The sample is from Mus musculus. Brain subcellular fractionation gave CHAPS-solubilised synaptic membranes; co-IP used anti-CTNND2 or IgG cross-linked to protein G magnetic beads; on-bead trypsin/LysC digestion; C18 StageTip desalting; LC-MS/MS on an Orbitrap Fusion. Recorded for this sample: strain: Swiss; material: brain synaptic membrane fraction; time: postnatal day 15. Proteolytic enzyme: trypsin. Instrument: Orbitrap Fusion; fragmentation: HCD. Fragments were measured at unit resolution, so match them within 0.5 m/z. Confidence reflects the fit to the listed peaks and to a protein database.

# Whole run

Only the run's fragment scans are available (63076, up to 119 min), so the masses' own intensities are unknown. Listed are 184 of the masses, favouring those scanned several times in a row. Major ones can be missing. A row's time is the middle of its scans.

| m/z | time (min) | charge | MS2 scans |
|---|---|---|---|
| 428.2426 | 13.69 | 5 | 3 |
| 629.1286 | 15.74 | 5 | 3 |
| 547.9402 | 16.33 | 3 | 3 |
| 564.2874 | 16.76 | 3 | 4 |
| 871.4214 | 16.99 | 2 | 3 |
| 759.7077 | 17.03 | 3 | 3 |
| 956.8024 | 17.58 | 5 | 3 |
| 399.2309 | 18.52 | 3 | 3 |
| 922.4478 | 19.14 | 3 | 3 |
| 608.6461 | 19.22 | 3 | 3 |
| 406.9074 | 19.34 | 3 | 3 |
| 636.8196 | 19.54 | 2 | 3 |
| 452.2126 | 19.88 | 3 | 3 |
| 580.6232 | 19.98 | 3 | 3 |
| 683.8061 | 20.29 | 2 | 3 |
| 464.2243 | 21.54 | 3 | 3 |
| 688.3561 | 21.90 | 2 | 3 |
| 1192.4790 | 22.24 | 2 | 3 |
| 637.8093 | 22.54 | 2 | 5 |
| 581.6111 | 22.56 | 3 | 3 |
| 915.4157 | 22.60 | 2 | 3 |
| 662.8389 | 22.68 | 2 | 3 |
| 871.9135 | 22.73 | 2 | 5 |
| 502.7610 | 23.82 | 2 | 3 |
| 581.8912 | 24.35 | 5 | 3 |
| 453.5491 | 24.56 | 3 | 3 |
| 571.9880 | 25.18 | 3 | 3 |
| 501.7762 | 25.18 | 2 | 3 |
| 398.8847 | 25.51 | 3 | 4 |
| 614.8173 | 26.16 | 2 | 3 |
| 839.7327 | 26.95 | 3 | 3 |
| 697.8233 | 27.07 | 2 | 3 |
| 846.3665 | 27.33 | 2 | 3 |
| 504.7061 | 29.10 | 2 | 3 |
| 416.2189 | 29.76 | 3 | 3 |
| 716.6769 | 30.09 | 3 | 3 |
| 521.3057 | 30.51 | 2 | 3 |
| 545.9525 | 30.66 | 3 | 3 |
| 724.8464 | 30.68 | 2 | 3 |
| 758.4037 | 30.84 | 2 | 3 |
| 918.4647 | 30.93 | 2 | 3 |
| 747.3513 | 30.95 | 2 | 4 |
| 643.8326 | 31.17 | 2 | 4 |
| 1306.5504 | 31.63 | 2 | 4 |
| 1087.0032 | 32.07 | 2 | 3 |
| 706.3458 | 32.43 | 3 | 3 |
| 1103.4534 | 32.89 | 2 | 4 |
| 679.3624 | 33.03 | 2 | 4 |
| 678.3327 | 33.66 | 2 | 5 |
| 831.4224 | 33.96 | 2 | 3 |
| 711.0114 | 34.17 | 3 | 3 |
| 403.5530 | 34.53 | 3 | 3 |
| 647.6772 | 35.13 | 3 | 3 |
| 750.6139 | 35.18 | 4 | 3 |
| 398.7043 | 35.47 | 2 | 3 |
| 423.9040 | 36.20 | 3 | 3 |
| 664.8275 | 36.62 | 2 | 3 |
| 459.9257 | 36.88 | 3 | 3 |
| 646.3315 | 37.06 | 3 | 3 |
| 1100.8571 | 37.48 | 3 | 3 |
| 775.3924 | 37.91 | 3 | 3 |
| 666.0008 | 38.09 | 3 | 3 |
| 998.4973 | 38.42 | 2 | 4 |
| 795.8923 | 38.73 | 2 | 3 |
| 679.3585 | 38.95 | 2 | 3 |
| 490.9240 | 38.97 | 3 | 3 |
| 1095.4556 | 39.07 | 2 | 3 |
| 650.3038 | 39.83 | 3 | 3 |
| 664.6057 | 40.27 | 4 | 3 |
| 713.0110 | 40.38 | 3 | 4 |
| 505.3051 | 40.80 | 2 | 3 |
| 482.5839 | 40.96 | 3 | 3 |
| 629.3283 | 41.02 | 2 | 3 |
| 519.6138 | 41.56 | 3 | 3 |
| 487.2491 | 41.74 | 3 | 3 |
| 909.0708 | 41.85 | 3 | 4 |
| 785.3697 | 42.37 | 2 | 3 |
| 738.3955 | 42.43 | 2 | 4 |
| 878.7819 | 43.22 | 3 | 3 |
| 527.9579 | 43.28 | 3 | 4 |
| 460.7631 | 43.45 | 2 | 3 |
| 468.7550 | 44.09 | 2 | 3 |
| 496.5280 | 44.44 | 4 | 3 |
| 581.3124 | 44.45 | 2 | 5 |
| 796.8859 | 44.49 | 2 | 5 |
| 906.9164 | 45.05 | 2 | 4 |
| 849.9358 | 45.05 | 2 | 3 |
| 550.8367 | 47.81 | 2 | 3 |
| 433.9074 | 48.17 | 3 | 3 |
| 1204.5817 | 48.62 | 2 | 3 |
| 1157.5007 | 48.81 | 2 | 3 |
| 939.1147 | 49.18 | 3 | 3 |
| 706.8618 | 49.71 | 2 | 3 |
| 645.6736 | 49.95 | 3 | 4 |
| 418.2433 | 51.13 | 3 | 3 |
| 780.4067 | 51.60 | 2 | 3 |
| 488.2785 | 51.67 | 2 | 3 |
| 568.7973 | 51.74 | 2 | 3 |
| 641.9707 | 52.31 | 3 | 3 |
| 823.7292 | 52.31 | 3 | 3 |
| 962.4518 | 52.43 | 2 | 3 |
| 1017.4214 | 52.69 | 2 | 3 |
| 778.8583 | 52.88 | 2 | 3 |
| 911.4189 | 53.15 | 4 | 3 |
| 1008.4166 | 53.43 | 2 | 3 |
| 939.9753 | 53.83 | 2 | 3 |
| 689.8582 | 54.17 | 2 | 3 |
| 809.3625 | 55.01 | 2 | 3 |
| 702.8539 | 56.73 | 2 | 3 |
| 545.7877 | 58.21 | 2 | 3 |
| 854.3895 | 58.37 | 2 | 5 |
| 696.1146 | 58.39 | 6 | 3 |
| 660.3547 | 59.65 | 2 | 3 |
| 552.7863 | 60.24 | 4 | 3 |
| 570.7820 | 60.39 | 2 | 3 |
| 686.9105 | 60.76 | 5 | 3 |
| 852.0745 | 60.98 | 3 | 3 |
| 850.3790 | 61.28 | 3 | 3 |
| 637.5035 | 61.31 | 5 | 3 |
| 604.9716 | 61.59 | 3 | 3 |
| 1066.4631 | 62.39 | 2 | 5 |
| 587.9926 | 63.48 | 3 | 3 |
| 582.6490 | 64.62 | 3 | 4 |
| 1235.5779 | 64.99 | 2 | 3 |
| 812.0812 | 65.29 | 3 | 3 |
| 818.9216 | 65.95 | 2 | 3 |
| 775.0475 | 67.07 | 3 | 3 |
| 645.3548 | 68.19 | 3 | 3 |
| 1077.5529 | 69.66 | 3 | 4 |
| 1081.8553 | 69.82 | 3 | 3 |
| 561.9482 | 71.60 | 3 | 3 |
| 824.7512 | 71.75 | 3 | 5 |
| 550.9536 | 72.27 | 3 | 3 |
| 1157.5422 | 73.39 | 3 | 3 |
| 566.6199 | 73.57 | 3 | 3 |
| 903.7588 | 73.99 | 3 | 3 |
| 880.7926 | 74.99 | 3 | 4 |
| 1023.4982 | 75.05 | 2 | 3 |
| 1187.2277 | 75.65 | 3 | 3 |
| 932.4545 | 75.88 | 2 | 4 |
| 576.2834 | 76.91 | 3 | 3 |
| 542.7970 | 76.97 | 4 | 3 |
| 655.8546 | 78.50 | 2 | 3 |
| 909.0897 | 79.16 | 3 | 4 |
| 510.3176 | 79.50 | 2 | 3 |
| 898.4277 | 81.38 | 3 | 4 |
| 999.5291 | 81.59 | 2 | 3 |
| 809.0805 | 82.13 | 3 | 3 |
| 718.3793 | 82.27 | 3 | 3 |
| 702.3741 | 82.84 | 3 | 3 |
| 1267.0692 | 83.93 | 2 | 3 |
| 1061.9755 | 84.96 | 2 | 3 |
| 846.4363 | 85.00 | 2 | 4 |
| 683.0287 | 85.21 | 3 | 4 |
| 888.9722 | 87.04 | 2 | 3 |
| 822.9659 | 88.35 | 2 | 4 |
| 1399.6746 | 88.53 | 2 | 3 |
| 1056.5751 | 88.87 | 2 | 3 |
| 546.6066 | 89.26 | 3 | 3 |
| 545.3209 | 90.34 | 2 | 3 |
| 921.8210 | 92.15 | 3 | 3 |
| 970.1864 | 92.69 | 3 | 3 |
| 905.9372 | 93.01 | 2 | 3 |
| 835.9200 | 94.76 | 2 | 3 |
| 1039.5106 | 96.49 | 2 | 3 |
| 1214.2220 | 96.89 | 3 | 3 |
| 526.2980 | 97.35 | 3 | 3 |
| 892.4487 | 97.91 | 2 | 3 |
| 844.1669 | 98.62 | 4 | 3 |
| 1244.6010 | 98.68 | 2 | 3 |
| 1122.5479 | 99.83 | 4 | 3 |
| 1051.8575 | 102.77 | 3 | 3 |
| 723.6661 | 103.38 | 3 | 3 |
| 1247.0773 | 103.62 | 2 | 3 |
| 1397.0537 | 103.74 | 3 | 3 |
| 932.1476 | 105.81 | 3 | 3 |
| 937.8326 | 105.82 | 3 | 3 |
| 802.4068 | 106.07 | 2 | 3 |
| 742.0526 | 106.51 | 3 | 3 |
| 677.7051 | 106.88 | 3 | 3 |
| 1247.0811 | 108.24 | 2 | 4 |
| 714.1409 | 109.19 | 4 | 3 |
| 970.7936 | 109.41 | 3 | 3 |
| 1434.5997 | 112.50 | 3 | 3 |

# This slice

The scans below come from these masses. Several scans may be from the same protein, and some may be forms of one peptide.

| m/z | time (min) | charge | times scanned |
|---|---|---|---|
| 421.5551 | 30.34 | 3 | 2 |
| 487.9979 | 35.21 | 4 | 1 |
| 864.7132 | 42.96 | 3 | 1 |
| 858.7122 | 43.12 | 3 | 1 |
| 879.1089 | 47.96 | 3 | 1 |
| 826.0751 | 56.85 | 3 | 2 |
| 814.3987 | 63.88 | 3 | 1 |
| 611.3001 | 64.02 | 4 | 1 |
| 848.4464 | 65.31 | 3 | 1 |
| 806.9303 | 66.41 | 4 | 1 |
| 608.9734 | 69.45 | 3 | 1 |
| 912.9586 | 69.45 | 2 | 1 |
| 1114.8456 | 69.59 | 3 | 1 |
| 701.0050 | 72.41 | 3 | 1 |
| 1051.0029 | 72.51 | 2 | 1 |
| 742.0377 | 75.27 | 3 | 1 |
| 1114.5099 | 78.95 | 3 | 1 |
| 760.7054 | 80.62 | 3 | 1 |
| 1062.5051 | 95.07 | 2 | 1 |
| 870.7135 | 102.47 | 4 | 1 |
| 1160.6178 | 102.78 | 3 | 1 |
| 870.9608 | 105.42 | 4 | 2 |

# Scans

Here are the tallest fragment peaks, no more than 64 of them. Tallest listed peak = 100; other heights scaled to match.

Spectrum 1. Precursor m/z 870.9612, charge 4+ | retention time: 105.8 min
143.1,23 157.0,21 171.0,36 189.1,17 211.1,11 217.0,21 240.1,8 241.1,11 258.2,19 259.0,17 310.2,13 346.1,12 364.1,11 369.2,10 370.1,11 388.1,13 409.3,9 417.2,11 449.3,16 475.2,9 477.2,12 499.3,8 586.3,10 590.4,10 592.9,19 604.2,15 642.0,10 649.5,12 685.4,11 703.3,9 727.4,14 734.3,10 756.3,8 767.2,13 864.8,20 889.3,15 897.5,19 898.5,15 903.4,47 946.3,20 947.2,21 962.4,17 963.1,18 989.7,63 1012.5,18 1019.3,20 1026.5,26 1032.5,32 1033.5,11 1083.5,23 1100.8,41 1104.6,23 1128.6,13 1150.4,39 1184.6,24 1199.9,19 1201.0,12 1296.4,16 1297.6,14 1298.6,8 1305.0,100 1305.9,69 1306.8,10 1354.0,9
Best candidate: VASEEEEVPLVVYLKENAALLTAN(+0.98)GLHLSQSR
Conf.: very high, 99%
Peak assignments: y4 at 477.2; y5 at 590.4; y6 at 727.4; y8 at 897.5; y8++ at 449.3; y9 at 1012.5; y11 at 1184.6; y11++ at 592.9; y12++ at 649.5; y18++ at 962.4; y19++ at 1019.3; y20++ at 1100.8; y20+++ at 734.3; y21++ at 1150.4; y21+++ at 767.2; y24++ at 1305.0; y25+++ at 903.4; y28+++ at 1032.5; b2 at 171.0; b3 at 258.2; b3-H2O at 240.1; b4-H2O at 369.2; b7-H2O at 756.3; a2 at 143.1; y10 or b10 at 1083.5; y22++ or b22++ at 1199.9

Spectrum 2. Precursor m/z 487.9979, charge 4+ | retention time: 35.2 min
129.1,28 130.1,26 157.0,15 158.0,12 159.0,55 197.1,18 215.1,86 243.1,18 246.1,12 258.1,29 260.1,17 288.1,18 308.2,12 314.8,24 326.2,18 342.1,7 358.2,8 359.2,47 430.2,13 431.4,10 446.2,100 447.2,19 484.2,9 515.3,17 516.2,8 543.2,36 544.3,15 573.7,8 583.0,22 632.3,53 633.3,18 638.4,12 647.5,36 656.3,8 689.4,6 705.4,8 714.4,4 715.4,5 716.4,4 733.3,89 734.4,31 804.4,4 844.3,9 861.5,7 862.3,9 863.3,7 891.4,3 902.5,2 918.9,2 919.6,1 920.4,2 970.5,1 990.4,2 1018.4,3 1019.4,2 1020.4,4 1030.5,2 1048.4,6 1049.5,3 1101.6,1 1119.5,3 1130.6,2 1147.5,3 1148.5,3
Best candidate: GAEDKFTLDAPDLGQLMK
Conf.: low, 60%
Could also be: DVDQKFQEELGAQLEAK with an M+1 precursor (very low, 10%)
Peak assignments, taking the likeliest candidate: y6 at 689.4; y7 at 804.4; b2 at 129.1; b3 at 258.1; b8 at 862.3; b10 at 1048.4; b11++ at 573.7; b5-NH3 at 484.2; b8-H2O at 844.3; b10-H2O at 1030.5; y2-H2O or y4++ at 260.1; b10 iso1 at 1049.5

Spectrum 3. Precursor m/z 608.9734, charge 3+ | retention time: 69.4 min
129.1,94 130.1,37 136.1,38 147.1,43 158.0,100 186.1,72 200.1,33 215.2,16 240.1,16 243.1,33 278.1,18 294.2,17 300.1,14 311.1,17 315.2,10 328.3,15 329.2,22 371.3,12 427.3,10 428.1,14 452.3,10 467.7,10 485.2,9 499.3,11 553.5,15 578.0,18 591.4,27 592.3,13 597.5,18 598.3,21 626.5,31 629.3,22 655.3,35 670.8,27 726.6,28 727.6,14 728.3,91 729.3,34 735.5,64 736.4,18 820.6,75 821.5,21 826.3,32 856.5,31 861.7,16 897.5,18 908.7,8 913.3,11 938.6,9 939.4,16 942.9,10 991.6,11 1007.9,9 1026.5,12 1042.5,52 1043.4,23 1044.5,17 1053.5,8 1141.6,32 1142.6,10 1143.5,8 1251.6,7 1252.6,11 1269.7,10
Best candidate: NAGIEAQVWKPSFCFK
Conf.: very high, 99%
Peak assignments: y1 at 147.1; y2 at 294.2; y6 at 728.3; y7 at 856.5; y8 at 1042.5; y9 at 1141.6; y10 at 1269.7; y11++ at 670.8; y12++ at 735.5; y14++ at 820.6; b2 at 186.1; b3 at 243.1; b11++ at 598.3; y1-H2O at 129.1; y10-H2O at 1251.6; y10-NH3 at 1252.6; a2 at 158.0; a3 at 215.2; b5 or b9++ at 485.2; y6 iso1 at 729.3; y8 iso1 at 1043.4; y9 iso1 at 1142.6

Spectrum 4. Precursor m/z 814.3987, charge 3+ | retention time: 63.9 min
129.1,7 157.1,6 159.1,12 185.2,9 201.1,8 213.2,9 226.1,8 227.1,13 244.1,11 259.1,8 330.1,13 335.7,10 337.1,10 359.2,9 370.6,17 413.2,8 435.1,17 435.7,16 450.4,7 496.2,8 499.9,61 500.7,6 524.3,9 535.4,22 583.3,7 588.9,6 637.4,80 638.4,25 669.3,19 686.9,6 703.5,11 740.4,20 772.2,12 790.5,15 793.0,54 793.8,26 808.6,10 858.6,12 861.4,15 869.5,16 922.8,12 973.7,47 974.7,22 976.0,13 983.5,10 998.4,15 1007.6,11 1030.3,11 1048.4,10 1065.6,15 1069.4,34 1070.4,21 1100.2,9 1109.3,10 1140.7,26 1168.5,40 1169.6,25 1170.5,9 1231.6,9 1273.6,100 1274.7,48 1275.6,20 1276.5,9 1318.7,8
Best candidate: DRASPAAAEEAVPEWASCLKSPR
Conf.: very high, 99%
Peak assignments: y3 at 359.2; y6 at 703.5; y7 at 790.5; y8 at 861.4; y9++ at 524.3; y10++ at 588.9; y11 at 1273.6; y11++ at 637.4; y12++ at 686.9; y17++ at 922.8; b7 at 669.3; b8 at 740.4; b8++ at 370.6; b9 at 869.5; b9++ at 435.1; b10 at 998.4; b10++ at 499.9; b11 at 1069.4; b11++ at 535.4; b12 at 1168.5; y1-H2O at 157.1; y5-NH3 at 583.3; b4-NH3 at 413.2; a2 or y4++ at 244.1; precursor-H2O+++ at 808.6; W immonium at 159.1; b11 iso1 at 1070.4; b12 iso1 at 1169.6; y11 iso1 at 1274.7

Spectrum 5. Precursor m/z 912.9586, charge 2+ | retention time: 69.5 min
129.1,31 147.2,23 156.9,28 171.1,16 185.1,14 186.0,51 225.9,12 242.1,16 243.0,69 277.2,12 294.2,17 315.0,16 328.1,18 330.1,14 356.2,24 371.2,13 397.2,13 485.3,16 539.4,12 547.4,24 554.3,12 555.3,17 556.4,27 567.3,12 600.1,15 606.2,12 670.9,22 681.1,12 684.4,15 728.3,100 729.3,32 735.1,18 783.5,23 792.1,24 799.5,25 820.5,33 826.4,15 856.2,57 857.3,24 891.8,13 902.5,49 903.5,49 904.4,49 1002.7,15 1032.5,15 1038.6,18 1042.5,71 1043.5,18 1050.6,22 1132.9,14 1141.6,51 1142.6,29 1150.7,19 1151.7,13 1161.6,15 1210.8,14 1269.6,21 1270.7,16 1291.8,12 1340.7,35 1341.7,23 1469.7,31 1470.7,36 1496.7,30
Same neutral mass as scan 3, in a different charge state and at about the same time. Shared peaks include that scan's y1, y2, y6, y8, y9, y10, y11++ and y14++.
Best candidate: NAGIEAQVWKPSFCFK
Conf.: very high, 99%
Peak assignments: y1 at 147.2; y2 at 294.2; y3 at 397.2; y6 at 728.3; y8 at 1042.5; y9 at 1141.6; y10 at 1269.6; y11 at 1340.7; y11++ at 670.9; y12 at 1469.7; y13++ at 792.1; y14++ at 820.5; b2 at 186.0; b3 at 243.0; b4 at 356.2; b5 at 485.3; b7 at 684.4; b8 at 783.5; y1-H2O at 129.1; y2-NH3 at 277.2; a4 at 328.1; y15++ or y7 at 856.2; precursor-H2O++ at 904.4; y6 iso1 at 729.3; y8 iso1 at 1043.5; y9 iso1 at 1142.6; y10 iso1 at 1270.7; y11 iso1 at 1341.7

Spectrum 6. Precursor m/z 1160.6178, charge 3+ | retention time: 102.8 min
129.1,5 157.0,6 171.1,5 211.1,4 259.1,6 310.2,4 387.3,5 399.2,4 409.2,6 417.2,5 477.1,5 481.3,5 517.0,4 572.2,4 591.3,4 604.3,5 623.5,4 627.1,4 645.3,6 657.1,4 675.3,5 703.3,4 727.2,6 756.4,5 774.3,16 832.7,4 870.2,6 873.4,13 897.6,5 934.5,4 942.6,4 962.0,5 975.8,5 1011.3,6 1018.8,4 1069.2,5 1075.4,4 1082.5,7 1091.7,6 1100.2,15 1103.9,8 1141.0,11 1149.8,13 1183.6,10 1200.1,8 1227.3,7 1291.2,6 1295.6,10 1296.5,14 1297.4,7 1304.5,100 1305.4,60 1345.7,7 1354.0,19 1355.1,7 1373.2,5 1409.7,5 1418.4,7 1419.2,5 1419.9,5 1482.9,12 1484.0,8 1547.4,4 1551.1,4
Compared with scan 1, this peptide measures about 0.98 Da lighter. The peaks in common include scan 1's b2, y4, y6, y8, y18++ and y19++.
Best candidate: VASEEEEVPLVVYLKENAALLTANGLHLSQSR
Conf.: very high, 99%
Peak assignments: y4 at 477.1; y6 at 727.2; y8 at 897.6; y10 at 1082.5; y11 at 1183.6; y12 at 1296.5; y13 at 1409.7; y18++ at 962.0; y19++ at 1018.8; y20++ at 1100.2; y21++ at 1149.8; y24++ at 1304.5; y25++ at 1354.0; y26++ at 1418.4; y27++ at 1482.9; y28++ at 1547.4; b2 at 171.1; b4 at 387.3; b6 at 645.3; b7 at 774.3; b8 at 873.4; b22++ at 1200.1; y5-H2O at 572.2; b6-H2O at 627.1; y24-H2O++ or y24-NH3++ at 1295.6; y12 iso1 at 1297.4

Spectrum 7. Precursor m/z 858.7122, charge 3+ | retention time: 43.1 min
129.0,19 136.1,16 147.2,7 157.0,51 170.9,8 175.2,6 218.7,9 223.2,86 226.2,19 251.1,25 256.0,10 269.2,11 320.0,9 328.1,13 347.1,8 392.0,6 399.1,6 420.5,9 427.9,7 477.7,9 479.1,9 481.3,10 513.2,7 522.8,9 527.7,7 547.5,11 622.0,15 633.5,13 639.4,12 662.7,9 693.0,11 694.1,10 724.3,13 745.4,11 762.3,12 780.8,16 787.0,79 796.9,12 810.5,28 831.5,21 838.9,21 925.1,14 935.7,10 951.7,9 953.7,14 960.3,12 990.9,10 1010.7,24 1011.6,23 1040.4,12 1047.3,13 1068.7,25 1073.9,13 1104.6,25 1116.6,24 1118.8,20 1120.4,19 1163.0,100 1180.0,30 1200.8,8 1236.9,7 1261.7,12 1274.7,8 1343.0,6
Best candidate: SYSTDDEDDSLQNPGKEGGQLYR
Conf.: high, 90%
Peak assignments: y1 at 175.2; y3++ at 226.2; y6++ at 347.1; y10 at 1104.6; y15++ at 831.5; y17++ at 953.7; y19++ at 1068.7; y21++ at 1163.0; b2 at 251.1; b22++ at 1200.8; y1-H2O at 157.0; a2 at 223.2; Y immonium at 136.1

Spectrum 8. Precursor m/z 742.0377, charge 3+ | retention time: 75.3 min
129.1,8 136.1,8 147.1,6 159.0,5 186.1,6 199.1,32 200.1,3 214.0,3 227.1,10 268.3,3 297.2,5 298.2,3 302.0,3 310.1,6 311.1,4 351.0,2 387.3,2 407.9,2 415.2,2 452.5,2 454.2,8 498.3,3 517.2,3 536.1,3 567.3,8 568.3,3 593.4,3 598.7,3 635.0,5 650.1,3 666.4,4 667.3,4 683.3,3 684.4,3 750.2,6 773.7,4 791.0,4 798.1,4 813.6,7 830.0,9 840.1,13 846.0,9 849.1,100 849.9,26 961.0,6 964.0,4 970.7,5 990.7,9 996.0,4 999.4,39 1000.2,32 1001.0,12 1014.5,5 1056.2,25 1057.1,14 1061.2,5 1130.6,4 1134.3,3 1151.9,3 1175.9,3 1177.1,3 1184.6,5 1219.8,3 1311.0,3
Best candidate: ILGEDPRWQDSNFVLGSYK
Conf.: very high, 99%
Peak assignments: y1 at 147.1; y2 at 310.1; y4 at 454.2; y5 at 567.3; y6 at 666.4; y7 at 813.6; y9 at 1014.5; y14++ at 849.1; y17++ at 999.4; y18++ at 1056.2; b2 at 227.1; y1-H2O at 129.1; y14-H2O++ at 840.1; y17-H2O++ at 990.7; y3++ or a2 at 199.1; Y immonium at 136.1; W immonium at 159.0; y5 iso1 at 568.3

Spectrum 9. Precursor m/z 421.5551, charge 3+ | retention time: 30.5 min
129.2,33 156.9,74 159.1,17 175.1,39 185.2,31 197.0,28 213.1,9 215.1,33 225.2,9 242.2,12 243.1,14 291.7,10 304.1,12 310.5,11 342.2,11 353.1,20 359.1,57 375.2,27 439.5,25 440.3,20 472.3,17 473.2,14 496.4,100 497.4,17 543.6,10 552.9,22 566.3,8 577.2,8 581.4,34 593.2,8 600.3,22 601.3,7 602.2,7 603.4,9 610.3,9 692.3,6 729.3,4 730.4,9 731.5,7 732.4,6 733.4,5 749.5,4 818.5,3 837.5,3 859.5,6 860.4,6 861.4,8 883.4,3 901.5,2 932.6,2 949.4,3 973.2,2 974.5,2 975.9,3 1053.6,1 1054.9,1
Best candidate: TGILEESMARR
Conf.: very high, 99%
Peak assignments: y1 at 175.1; y5++ at 310.5; y6 at 749.5; y6++ at 375.2; y8++ at 496.4; y9++ at 552.9; y10++ at 581.4; b2 at 159.1; b7 at 730.4; b8 at 861.4; b9 at 932.6; y5-H2O at 602.2; y5-NH3 at 603.4; y7-H2O at 860.4

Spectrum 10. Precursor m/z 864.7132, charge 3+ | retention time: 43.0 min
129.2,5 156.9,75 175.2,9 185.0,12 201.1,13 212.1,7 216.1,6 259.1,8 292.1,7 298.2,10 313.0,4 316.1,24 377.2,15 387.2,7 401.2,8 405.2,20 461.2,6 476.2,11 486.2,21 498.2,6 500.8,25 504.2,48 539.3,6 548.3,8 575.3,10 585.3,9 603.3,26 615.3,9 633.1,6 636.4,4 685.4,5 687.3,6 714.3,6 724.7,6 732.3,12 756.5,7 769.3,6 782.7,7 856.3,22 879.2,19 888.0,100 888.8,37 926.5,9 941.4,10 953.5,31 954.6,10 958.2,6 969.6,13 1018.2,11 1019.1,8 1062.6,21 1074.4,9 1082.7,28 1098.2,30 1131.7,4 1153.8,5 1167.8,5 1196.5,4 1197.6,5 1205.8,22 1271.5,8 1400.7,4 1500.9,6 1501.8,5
Best candidate: LSDIEEMPNYESQDGGAAHQGSTR
Conf.: very high, 99%
Peak assignments: y1 at 175.2; y5 at 548.3; y6 at 685.4; y7 at 756.5; y10 at 941.4; y13 at 1271.5; y13++ at 636.4; y14 at 1400.7; y15++ at 782.7; y17++ at 888.0; y18++ at 953.5; y19++ at 1018.2; y20++ at 1082.7; y22++ at 1196.5; b2 at 201.1; b3 at 316.1; b6 at 687.3; y1-H2O at 156.9; y2-NH3 at 259.1; b3-H2O at 298.2; a4 at 401.2; y17-H2O++ or y17-NH3++ at 879.2

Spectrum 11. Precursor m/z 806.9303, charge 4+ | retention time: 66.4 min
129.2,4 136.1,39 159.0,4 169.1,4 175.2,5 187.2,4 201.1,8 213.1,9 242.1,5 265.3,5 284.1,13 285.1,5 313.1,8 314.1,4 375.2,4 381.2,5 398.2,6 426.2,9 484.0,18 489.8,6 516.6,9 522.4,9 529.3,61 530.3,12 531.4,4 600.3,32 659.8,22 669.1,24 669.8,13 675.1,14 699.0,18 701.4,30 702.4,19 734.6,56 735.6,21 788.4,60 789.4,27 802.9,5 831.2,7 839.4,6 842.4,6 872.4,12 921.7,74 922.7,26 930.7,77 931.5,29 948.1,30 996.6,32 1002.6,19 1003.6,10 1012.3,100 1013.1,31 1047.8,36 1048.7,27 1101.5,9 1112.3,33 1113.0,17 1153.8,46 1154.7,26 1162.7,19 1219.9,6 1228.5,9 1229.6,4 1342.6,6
Best candidate: SPVLERRPLGNFTPPPTYAETLSTAPVASR
Conf.: very high, 98%
Peak assignments: y1 at 175.2; y5 at 529.3; y5++ at 265.3; y6 at 600.3; y7 at 701.4; y8 at 788.4; y10 at 1002.6; y16++ at 831.2; b3 at 284.1; b13++ at 734.6; b17++ at 930.7; b18++ at 1012.3; b19++ at 1047.8; b19+++ at 699.0; b20++ at 1112.3; b21++ at 1162.7; b21-H2O++ at 1153.8; b18+++ or b12-H2O++ at 675.1; Y immonium at 136.1; y5 iso1 at 530.3; y8 iso1 at 789.4

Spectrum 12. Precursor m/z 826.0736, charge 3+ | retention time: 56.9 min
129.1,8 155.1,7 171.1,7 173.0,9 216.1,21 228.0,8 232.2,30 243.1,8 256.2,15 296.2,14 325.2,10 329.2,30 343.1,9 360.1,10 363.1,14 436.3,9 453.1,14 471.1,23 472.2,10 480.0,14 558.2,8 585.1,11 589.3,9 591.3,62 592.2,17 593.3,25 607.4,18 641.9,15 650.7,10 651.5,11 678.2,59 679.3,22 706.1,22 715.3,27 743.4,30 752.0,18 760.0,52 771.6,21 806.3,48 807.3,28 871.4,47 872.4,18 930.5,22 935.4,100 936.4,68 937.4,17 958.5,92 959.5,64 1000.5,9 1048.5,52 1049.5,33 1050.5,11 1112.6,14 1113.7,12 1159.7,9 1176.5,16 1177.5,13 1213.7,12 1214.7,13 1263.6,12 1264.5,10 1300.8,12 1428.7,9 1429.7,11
Best candidate: TARPFGIQSPGTSQIEQSPMMGR
Conf.: very high, 99%
Peak assignments: y2 at 232.2; y3 at 363.1; y5 at 591.3; y5++ at 296.2; y6 at 678.2; y7 at 806.3; y8 at 935.4; y9 at 1048.5; y10 at 1176.5; y11 at 1263.6; y14++ at 760.0; b2 at 173.0; b3 at 329.2; b7 at 743.4; b8 at 871.4; b8++ at 436.3; b9 at 958.5; b9++ at 480.0; b11 at 1112.6; b12 at 1213.7; b12++ at 607.4; b13 at 1300.8; b13++ at 650.7; b14 at 1428.7; b15++ at 771.6; b2-H2O at 155.1; b13-H2O++ at 641.9; a9 at 930.5; b14++ or a7 at 715.3; y5 iso1 at 592.2; y6 iso1 at 679.3; y7 iso1 at 807.3; b8 iso1 at 872.4; y8 iso1 at 936.4; b9 iso1 at 959.5; y9 iso1 at 1049.5; b11 iso1 at 1113.7; y10 iso1 at 1177.5; y11 iso1 at 1264.5

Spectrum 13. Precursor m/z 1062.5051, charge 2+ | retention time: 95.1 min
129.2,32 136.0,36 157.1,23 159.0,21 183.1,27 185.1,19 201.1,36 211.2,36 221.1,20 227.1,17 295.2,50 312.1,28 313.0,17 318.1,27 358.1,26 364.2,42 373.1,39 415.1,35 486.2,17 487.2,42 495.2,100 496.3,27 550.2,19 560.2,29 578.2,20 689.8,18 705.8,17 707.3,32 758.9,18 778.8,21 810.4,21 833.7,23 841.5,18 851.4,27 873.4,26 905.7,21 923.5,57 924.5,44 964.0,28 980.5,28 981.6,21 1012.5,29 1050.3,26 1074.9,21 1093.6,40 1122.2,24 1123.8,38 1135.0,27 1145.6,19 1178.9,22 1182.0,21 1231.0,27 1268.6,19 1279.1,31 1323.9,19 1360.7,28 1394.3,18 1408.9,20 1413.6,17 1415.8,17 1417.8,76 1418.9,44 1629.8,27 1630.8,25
Best candidate: YGPMEEPQVIEKDLPCYL
Conf.: very high, 99%
Peak assignments: y2 at 295.2; y4 at 495.2; y7 at 851.4; y8 at 980.5; y9 at 1093.6; y12 at 1417.8; b2 at 221.1; b3 at 318.1; b5 at 578.2; b6 at 707.3; b13++ at 758.9; b14 at 1629.8; b5-H2O at 560.2; a5 at 550.2; y4 iso1 at 496.3; y8 iso1 at 981.6; y12 iso1 at 1418.9; b14 iso1 at 1630.8

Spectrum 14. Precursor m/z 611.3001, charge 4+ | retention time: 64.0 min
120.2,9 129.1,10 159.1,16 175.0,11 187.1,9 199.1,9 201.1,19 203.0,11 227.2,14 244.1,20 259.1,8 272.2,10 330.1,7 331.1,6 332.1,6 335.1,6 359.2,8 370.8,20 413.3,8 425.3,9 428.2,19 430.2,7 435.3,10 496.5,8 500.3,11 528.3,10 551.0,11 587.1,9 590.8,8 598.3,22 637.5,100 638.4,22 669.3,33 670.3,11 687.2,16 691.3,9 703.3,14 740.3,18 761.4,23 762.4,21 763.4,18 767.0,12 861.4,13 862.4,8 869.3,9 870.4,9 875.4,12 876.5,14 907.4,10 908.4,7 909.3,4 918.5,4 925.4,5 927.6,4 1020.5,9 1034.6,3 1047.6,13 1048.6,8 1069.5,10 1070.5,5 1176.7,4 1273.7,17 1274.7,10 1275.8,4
Best candidate: DRASPAAAEEAVPEWASCLKSPR with an M+1 precursor
Conf.: very high, 99%
Peak assignments: y1 at 175.0; y2 at 272.2; y3 at 359.2; y6 at 703.3; y8 at 861.4; y9 at 1047.6; y10 at 1176.7; y11 at 1273.7; y11++ at 637.5; y11+++ at 425.3; y12++ at 687.2; b4 at 430.2; b6 at 598.3; b7 at 669.3; b7++ at 335.1; b8 at 740.3; b8++ at 370.8; b9 at 869.3; b9++ at 435.3; b11 at 1069.5; a2 at 244.1; W immonium at 159.1; b7 iso1 at 670.3; y8 iso1 at 862.4; y9 iso1 at 1048.6; b11 iso1 at 1070.5; y11 iso1 at 1274.7

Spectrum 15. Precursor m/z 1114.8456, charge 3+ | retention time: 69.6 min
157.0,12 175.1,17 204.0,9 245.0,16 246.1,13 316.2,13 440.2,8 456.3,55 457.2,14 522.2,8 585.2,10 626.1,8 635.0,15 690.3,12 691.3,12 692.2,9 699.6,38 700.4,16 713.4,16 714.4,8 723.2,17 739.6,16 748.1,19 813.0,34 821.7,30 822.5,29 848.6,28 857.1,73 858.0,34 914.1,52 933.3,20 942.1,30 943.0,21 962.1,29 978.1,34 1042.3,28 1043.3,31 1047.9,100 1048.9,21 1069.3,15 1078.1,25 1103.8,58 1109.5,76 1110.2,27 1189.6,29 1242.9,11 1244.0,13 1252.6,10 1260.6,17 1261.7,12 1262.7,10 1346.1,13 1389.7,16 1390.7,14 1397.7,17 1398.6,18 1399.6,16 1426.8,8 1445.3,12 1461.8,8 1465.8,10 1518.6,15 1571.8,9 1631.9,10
Best candidate: QRDHGEVGMEEEPFALGAEASNFQQEPIAR
Conf.: high, 90%
Peak assignments: y1 at 175.1; y4 at 456.3; y5 at 585.2; y6 at 713.4; y10 at 1189.6; y11 at 1260.6; y12 at 1389.7; b6 at 723.2; b8++ at 440.2; b11++ at 635.0; b12 at 1397.7; b12++ at 699.6; b14++ at 821.7; b15++ at 857.1; b17++ at 942.1; b19++ at 1042.3; b11-H2O++ at 626.1; b13++ or b21+++ at 748.1; y4 iso1 at 457.2; y6 iso1 at 714.4; y11 iso1 at 1261.7; y12 iso1 at 1390.7; b12 iso1 at 1398.6

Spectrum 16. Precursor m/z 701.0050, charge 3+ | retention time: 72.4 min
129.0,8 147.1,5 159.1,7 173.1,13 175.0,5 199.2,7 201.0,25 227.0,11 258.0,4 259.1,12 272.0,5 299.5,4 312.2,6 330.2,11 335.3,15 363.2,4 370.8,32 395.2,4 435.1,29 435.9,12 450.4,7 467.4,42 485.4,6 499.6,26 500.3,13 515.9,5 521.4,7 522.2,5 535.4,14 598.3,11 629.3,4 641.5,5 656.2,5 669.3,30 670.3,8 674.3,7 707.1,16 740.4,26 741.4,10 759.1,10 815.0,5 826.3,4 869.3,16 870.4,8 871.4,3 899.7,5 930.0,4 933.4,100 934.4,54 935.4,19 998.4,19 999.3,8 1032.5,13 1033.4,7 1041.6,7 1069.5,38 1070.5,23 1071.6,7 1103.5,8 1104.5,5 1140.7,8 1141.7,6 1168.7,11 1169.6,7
Relative to scan 4, this peptide measures about 340.18 Da lighter. Shared peaks include scan 4's b8++, b9, b9++, b10, b10++, b11, b11++ and b12. Shifted by that mass, divided by the ion's charge: scan 4's y6 to 363.2 (y3 here), y11 to 933.4 (y8 here), y11++ to 467.4 (y8++ here).
Best candidate: DRASPAAAEEAVPEWASCLK
Conf.: very high, 99%
Peak assignments: y1 at 147.1; y3 at 363.2; y8 at 933.4; y8++ at 467.4; y9 at 1032.5; y10 at 1103.5; b2 at 272.0; b6 at 598.3; b6++ at 299.5; b7 at 669.3; b7++ at 335.3; b8 at 740.4; b8++ at 370.8; b9 at 869.3; b9++ at 435.1; b10 at 998.4; b10++ at 499.6; b11 at 1069.5; b11++ at 535.4; b12 at 1168.7; b16++ at 826.3; y1-H2O at 129.0; W immonium at 159.1; b7 iso1 at 670.3; b8 iso1 at 741.4; b9 iso1 at 870.4; y8 iso1 at 934.4; b10 iso1 at 999.3; y9 iso1 at 1033.4; b11 iso1 at 1070.5; y10 iso1 at 1104.5; b12 iso1 at 1169.6

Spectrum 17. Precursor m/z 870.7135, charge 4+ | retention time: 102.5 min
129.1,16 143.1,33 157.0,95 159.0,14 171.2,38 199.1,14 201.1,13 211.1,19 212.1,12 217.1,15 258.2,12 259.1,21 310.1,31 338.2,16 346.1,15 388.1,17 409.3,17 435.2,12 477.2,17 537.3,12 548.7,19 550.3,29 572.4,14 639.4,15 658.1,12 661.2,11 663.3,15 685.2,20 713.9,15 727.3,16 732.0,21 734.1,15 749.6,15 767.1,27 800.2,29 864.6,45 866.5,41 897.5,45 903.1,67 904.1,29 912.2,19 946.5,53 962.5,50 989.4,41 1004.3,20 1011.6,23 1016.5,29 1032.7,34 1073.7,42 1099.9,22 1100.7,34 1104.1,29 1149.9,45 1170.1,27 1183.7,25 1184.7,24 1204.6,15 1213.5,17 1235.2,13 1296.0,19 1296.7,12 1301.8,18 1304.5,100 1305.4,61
The same neutral mass as scan 6, in a different charge state and at about the same time. Recurring here: scan 6's y4, y6, y8, y11, y12, y18++, y21++ and y24++.
Best candidate: VASEEEEVPLVVYLKENAALLTANGLHLSQSR
Conf.: very high, 99%
Peak assignments: y4 at 477.2; y6 at 727.3; y8 at 897.5; y9 at 1011.6; y11 at 1183.7; y12 at 1296.7; y18++ at 962.5; y20+++ at 734.1; y21++ at 1149.9; y21+++ at 767.1; y24++ at 1304.5; y25+++ at 903.1; y27+++ at 989.4; y30+++ at 1104.1; b2 at 171.2; b3 at 258.2; b23++ at 1235.2; b30+++ at 1073.7; y5-H2O at 572.4; a2 at 143.1; precursor-H2O++++ at 866.5

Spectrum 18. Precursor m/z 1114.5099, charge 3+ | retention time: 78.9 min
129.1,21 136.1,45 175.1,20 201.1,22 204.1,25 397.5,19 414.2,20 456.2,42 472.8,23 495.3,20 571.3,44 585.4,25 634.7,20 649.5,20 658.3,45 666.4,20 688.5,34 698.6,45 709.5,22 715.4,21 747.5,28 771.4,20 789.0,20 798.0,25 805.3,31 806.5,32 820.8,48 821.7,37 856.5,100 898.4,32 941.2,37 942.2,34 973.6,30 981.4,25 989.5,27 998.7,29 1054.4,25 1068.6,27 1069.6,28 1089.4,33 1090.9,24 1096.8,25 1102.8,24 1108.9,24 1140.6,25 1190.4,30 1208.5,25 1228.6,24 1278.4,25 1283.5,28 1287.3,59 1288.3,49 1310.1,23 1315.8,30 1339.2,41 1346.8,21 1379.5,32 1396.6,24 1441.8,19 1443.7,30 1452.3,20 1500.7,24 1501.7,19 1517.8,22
Relative to scan 15, the neutral mass is about 1.01 Da lighter. Recurring here: scan 15's b11++, y1, y4 and y5.
Best candidate: (-17.03)-QRDHGEVGM(+15.99)EEEPFALGAEASNFQQEPIAR
Conf.: high, 90%
Peak assignments: y1 at 175.1; y4 at 456.2; y5 at 585.4; y14 at 1517.8; y18++ at 973.6; b7 at 805.3; b11++ at 634.7; b12 at 1396.6; b12++ at 698.6; b14++ at 820.8; b15++ at 856.5; b15+++ at 571.3; b17++ at 941.2; y14-NH3 at 1500.7; b13++ or b21+++ at 747.5; a9 or y27-H2O+++ at 981.4; y20++ or y9 at 1102.8; b25++ or b12-NH3 at 1379.5; b26++ or y13-NH3 at 1443.7; y14-NH3 iso1 at 1501.7

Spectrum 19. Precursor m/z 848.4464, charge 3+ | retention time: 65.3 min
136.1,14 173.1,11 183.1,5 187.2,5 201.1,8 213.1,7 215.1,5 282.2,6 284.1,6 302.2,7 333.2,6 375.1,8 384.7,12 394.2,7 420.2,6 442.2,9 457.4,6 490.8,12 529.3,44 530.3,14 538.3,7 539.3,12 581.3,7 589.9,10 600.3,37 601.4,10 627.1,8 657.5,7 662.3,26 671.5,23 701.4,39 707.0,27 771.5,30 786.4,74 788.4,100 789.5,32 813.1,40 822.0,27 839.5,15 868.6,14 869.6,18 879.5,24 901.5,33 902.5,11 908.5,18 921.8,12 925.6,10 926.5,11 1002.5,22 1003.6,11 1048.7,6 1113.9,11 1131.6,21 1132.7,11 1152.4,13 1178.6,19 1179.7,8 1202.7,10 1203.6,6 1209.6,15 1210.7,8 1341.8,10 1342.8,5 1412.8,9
Against scan 11, the neutral mass is about 681.37 Da lighter. The peaks in common include scan 11's y5, y6, y7, y8 and y10. Moved by the same mass, divided by the ion's charge: scan 11's b17++ to 589.9 (b11++ here), b18++ to 671.5 (b12++ here), b19++ to 707.0 (b13++ here), b20++ to 771.5 (b14++ here).
Best candidate: RPLGNFTPPPTYAETLSTAPVASR
Conf.: very high, 99%
Peak assignments: y3 at 333.2; y5 at 529.3; y6 at 600.3; y7 at 701.4; y8 at 788.4; y9 at 901.5; y10 at 1002.5; y11 at 1131.6; y12 at 1202.7; y17++ at 879.5; b4++ at 213.1; b5 at 538.3; b7 at 786.4; b8++ at 442.2; b9++ at 490.8; b10++ at 539.3; b11 at 1178.6; b11++ at 589.9; b12 at 1341.8; b12++ at 671.5; b13 at 1412.8; b13++ at 707.0; b14++ at 771.5; b12-H2O++ at 662.3; b15-H2O++ at 813.1; b16-H2O++ at 869.6; b15++ or y16-H2O++ at 822.0; b17++ or y18-NH3++ at 921.8; Y immonium at 136.1; y5 iso1 at 530.3; y6 iso1 at 601.4; y8 iso1 at 789.5; y9 iso1 at 902.5; y11 iso1 at 1132.7; b11 iso1 at 1179.7; y12 iso1 at 1203.6; b12 iso1 at 1342.8

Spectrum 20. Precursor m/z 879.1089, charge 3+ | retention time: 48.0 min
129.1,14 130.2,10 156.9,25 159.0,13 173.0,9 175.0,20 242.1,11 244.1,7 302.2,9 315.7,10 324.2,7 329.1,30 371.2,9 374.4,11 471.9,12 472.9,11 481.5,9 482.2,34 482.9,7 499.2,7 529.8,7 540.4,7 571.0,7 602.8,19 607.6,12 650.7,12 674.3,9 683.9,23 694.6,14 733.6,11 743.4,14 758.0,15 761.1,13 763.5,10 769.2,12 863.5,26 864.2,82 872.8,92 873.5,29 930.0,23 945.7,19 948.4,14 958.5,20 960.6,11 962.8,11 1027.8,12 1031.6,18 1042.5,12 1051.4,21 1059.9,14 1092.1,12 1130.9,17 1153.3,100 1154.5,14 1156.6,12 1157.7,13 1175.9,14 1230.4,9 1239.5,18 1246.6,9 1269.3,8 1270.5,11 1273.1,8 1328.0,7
Best candidate: TARPFGIQSPGTSQIEQSPMMGRR with an M+3 precursor
Conf.: high, 95%
Peak assignments: y1 at 175.0; y6++ at 374.4; y8++ at 482.2; y10++ at 602.8; y13++ at 761.1; y17++ at 945.7; y22++ at 1230.4; b2 at 173.0; b3 at 329.1; b6++ at 315.7; b7 at 743.4; b9 at 958.5; b12++ at 607.6; b13++ at 650.7; y3-NH3 at 371.2

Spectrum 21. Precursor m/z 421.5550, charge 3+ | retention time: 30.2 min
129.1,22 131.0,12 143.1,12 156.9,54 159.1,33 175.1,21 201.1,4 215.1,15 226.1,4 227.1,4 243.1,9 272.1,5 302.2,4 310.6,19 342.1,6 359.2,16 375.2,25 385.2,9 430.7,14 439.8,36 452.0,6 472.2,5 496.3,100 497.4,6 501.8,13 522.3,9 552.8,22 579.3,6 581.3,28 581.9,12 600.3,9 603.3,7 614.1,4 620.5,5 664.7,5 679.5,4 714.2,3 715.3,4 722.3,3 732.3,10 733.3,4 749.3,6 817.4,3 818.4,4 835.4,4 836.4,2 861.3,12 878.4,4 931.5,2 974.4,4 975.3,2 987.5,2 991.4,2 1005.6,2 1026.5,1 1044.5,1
Same precursor as scan 9 and at about the same time. Recurring here: that scan's b8, y1, y5++, y6, y6++, y8++, y9++ and y10++.
Best candidate: TGILEESMARR
Conf.: very high, 99%
Peak assignments: y1 at 175.1; y5 at 620.5; y5++ at 310.6; y6 at 749.3; y6++ at 375.2; y7 at 878.4; y7++ at 439.8; y8 at 991.4; y8++ at 496.3; y9++ at 552.8; y10++ at 581.3; b2 at 159.1; b3 at 272.1; b4 at 385.2; b8 at 861.3; y1-H2O at 156.9; y5-NH3 at 603.3; y6-NH3 at 732.3; a2 at 131.0; y6-NH3 iso1 at 733.3

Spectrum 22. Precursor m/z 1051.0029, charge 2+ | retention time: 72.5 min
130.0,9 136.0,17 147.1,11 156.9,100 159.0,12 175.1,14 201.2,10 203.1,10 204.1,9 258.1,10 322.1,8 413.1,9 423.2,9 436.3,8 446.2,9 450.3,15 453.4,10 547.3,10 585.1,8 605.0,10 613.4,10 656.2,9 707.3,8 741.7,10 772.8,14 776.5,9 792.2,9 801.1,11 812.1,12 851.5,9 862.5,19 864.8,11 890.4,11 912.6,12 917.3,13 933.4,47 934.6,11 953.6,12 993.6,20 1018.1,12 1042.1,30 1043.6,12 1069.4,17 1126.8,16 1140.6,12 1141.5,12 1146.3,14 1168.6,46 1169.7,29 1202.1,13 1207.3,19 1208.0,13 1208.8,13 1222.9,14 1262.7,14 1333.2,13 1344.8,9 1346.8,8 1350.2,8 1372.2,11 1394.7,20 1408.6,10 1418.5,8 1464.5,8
Same neutral mass as scan 16, at another charge and at about the same time. Recurring here: that scan's b11, b12, y1 and y8.
Best candidate: DRASPAAAEEAVPEWASCLK
Conf.: high, 90%
Peak assignments: y1 at 147.1; y4 at 450.3; y6 at 707.3; y8 at 933.4; y19++ at 993.6; b11 at 1069.4; b12 at 1168.6; b14 at 1394.7; y1-NH3 at 130.0; b4-NH3 at 413.1; b9-H2O at 851.5; precursor-H2O++ at 1042.1; W immonium at 159.0; y8 iso1 at 934.6; b12 iso1 at 1169.7

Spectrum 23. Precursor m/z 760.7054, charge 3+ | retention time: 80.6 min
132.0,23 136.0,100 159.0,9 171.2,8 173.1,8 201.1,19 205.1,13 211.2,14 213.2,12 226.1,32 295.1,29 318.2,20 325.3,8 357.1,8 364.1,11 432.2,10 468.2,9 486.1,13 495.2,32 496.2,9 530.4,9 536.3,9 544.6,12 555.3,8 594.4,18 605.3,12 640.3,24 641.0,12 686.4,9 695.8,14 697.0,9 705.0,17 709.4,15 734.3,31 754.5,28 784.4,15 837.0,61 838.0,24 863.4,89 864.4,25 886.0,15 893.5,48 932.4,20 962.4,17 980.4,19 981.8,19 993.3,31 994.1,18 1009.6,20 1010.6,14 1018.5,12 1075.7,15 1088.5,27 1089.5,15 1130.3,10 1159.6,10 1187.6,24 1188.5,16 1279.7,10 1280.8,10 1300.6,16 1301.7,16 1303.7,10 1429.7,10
Relative to scan 13, the neutral mass is about 156.10 Da heavier. The peaks in common include scan 13's y2, y4 and y8. Shifted by that mass, divided by the ion's charge: scan 13's b5 to 734.3 (b6 here), b6 to 863.4 (b7 here), b13++ to 837.0 (b14++ here).
Best candidate: RYGPMEEPQVIEKDLPCYL
Conf.: very high, 99%
Peak assignments: y1 at 132.0; y2 at 295.1; y4 at 495.2; y8 at 980.4; y12++ at 709.4; b5 at 605.3; b6 at 734.3; b7 at 863.4; b7++ at 432.2; b9 at 1088.5; b9++ at 544.6; b10 at 1187.6; b10++ at 594.4; b11 at 1300.6; b12 at 1429.7; b14++ at 837.0; b15++ at 893.5; b17++ at 993.3; y8-H2O at 962.4; y11-NH3 at 1303.7; a8 at 932.4; Y immonium at 136.0; y4 iso1 at 496.2; b7 iso1 at 864.4; b9 iso1 at 1089.5; b10 iso1 at 1188.5

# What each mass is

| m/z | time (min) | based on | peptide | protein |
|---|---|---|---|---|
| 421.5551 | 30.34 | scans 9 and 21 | TGILEESMARR | Synpo |
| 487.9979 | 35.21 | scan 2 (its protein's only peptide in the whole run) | GAEDKFTLDAPDLGQLMK (uncertain) | Loxhd1, if the peptide is right (rests on one peptide) |
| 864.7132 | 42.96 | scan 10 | LSDIEEMPNYESQDGGAAHQGSTR | Fat3 |
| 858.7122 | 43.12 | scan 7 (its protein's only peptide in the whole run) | SYSTDDEDDSLQNPGKEGGQLYR | Plch1 (rests on one peptide) |
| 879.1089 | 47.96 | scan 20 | TARPFGIQSPGTSQIEQSPMMGRR with an M+3 precursor | Synpo |
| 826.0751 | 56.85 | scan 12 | TARPFGIQSPGTSQIEQSPMMGR | Synpo |
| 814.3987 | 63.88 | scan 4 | DRASPAAAEEAVPEWASCLKSPR | Synpo |
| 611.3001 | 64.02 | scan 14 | DRASPAAAEEAVPEWASCLKSPR with an M+1 precursor | Synpo |
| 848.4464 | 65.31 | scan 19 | RPLGNFTPPPTYAETLSTAPVASR | Synpo |
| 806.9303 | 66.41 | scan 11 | SPVLERRPLGNFTPPPTYAETLSTAPVASR | Synpo |
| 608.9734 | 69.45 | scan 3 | NAGIEAQVWKPSFCFK | Synpo |
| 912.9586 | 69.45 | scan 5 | NAGIEAQVWKPSFCFK | Synpo |
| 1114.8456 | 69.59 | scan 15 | QRDHGEVGMEEEPFALGAEASNFQQEPIAR | Synpo |
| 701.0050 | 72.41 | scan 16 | DRASPAAAEEAVPEWASCLK | Synpo |
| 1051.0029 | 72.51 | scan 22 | DRASPAAAEEAVPEWASCLK | Synpo |
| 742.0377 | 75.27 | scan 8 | ILGEDPRWQDSNFVLGSYK | Unkl |
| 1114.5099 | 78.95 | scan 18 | (-17.03)-QRDHGEVGM(+15.99)EEEPFALGAEASNFQQEPIAR | Synpo |
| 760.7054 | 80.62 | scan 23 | RYGPMEEPQVIEKDLPCYL | Gpx4 |
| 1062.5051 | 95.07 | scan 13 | YGPMEEPQVIEKDLPCYL | Gpx4 |
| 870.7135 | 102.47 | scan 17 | VASEEEEVPLVVYLKENAALLTANGLHLSQSR | Synpo |
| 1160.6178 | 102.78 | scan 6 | VASEEEEVPLVVYLKENAALLTANGLHLSQSR | Synpo |
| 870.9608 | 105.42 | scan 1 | VASEEEEVPLVVYLKENAALLTAN(+0.98)GLHLSQSR | Synpo |

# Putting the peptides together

- Scans 1, 3, 4, 5, 6, 9, 11, 12, 14, 15, 16, 17, 18, 19, 20, 21 and 22: 10 peptides of Synaptopodin (Synpo, Q8CC35). These scans cover residues 256-287, 471-494, 535-564, 595-605, 639-691 and 914-929 of its 929 residues.
- Scans 13 and 23: 2 peptides of Phospholipid hydroperoxide glutathione peroxidase GPX4 (Gpx4, O70325). These scans cover residues 179-197 of its 197 residues.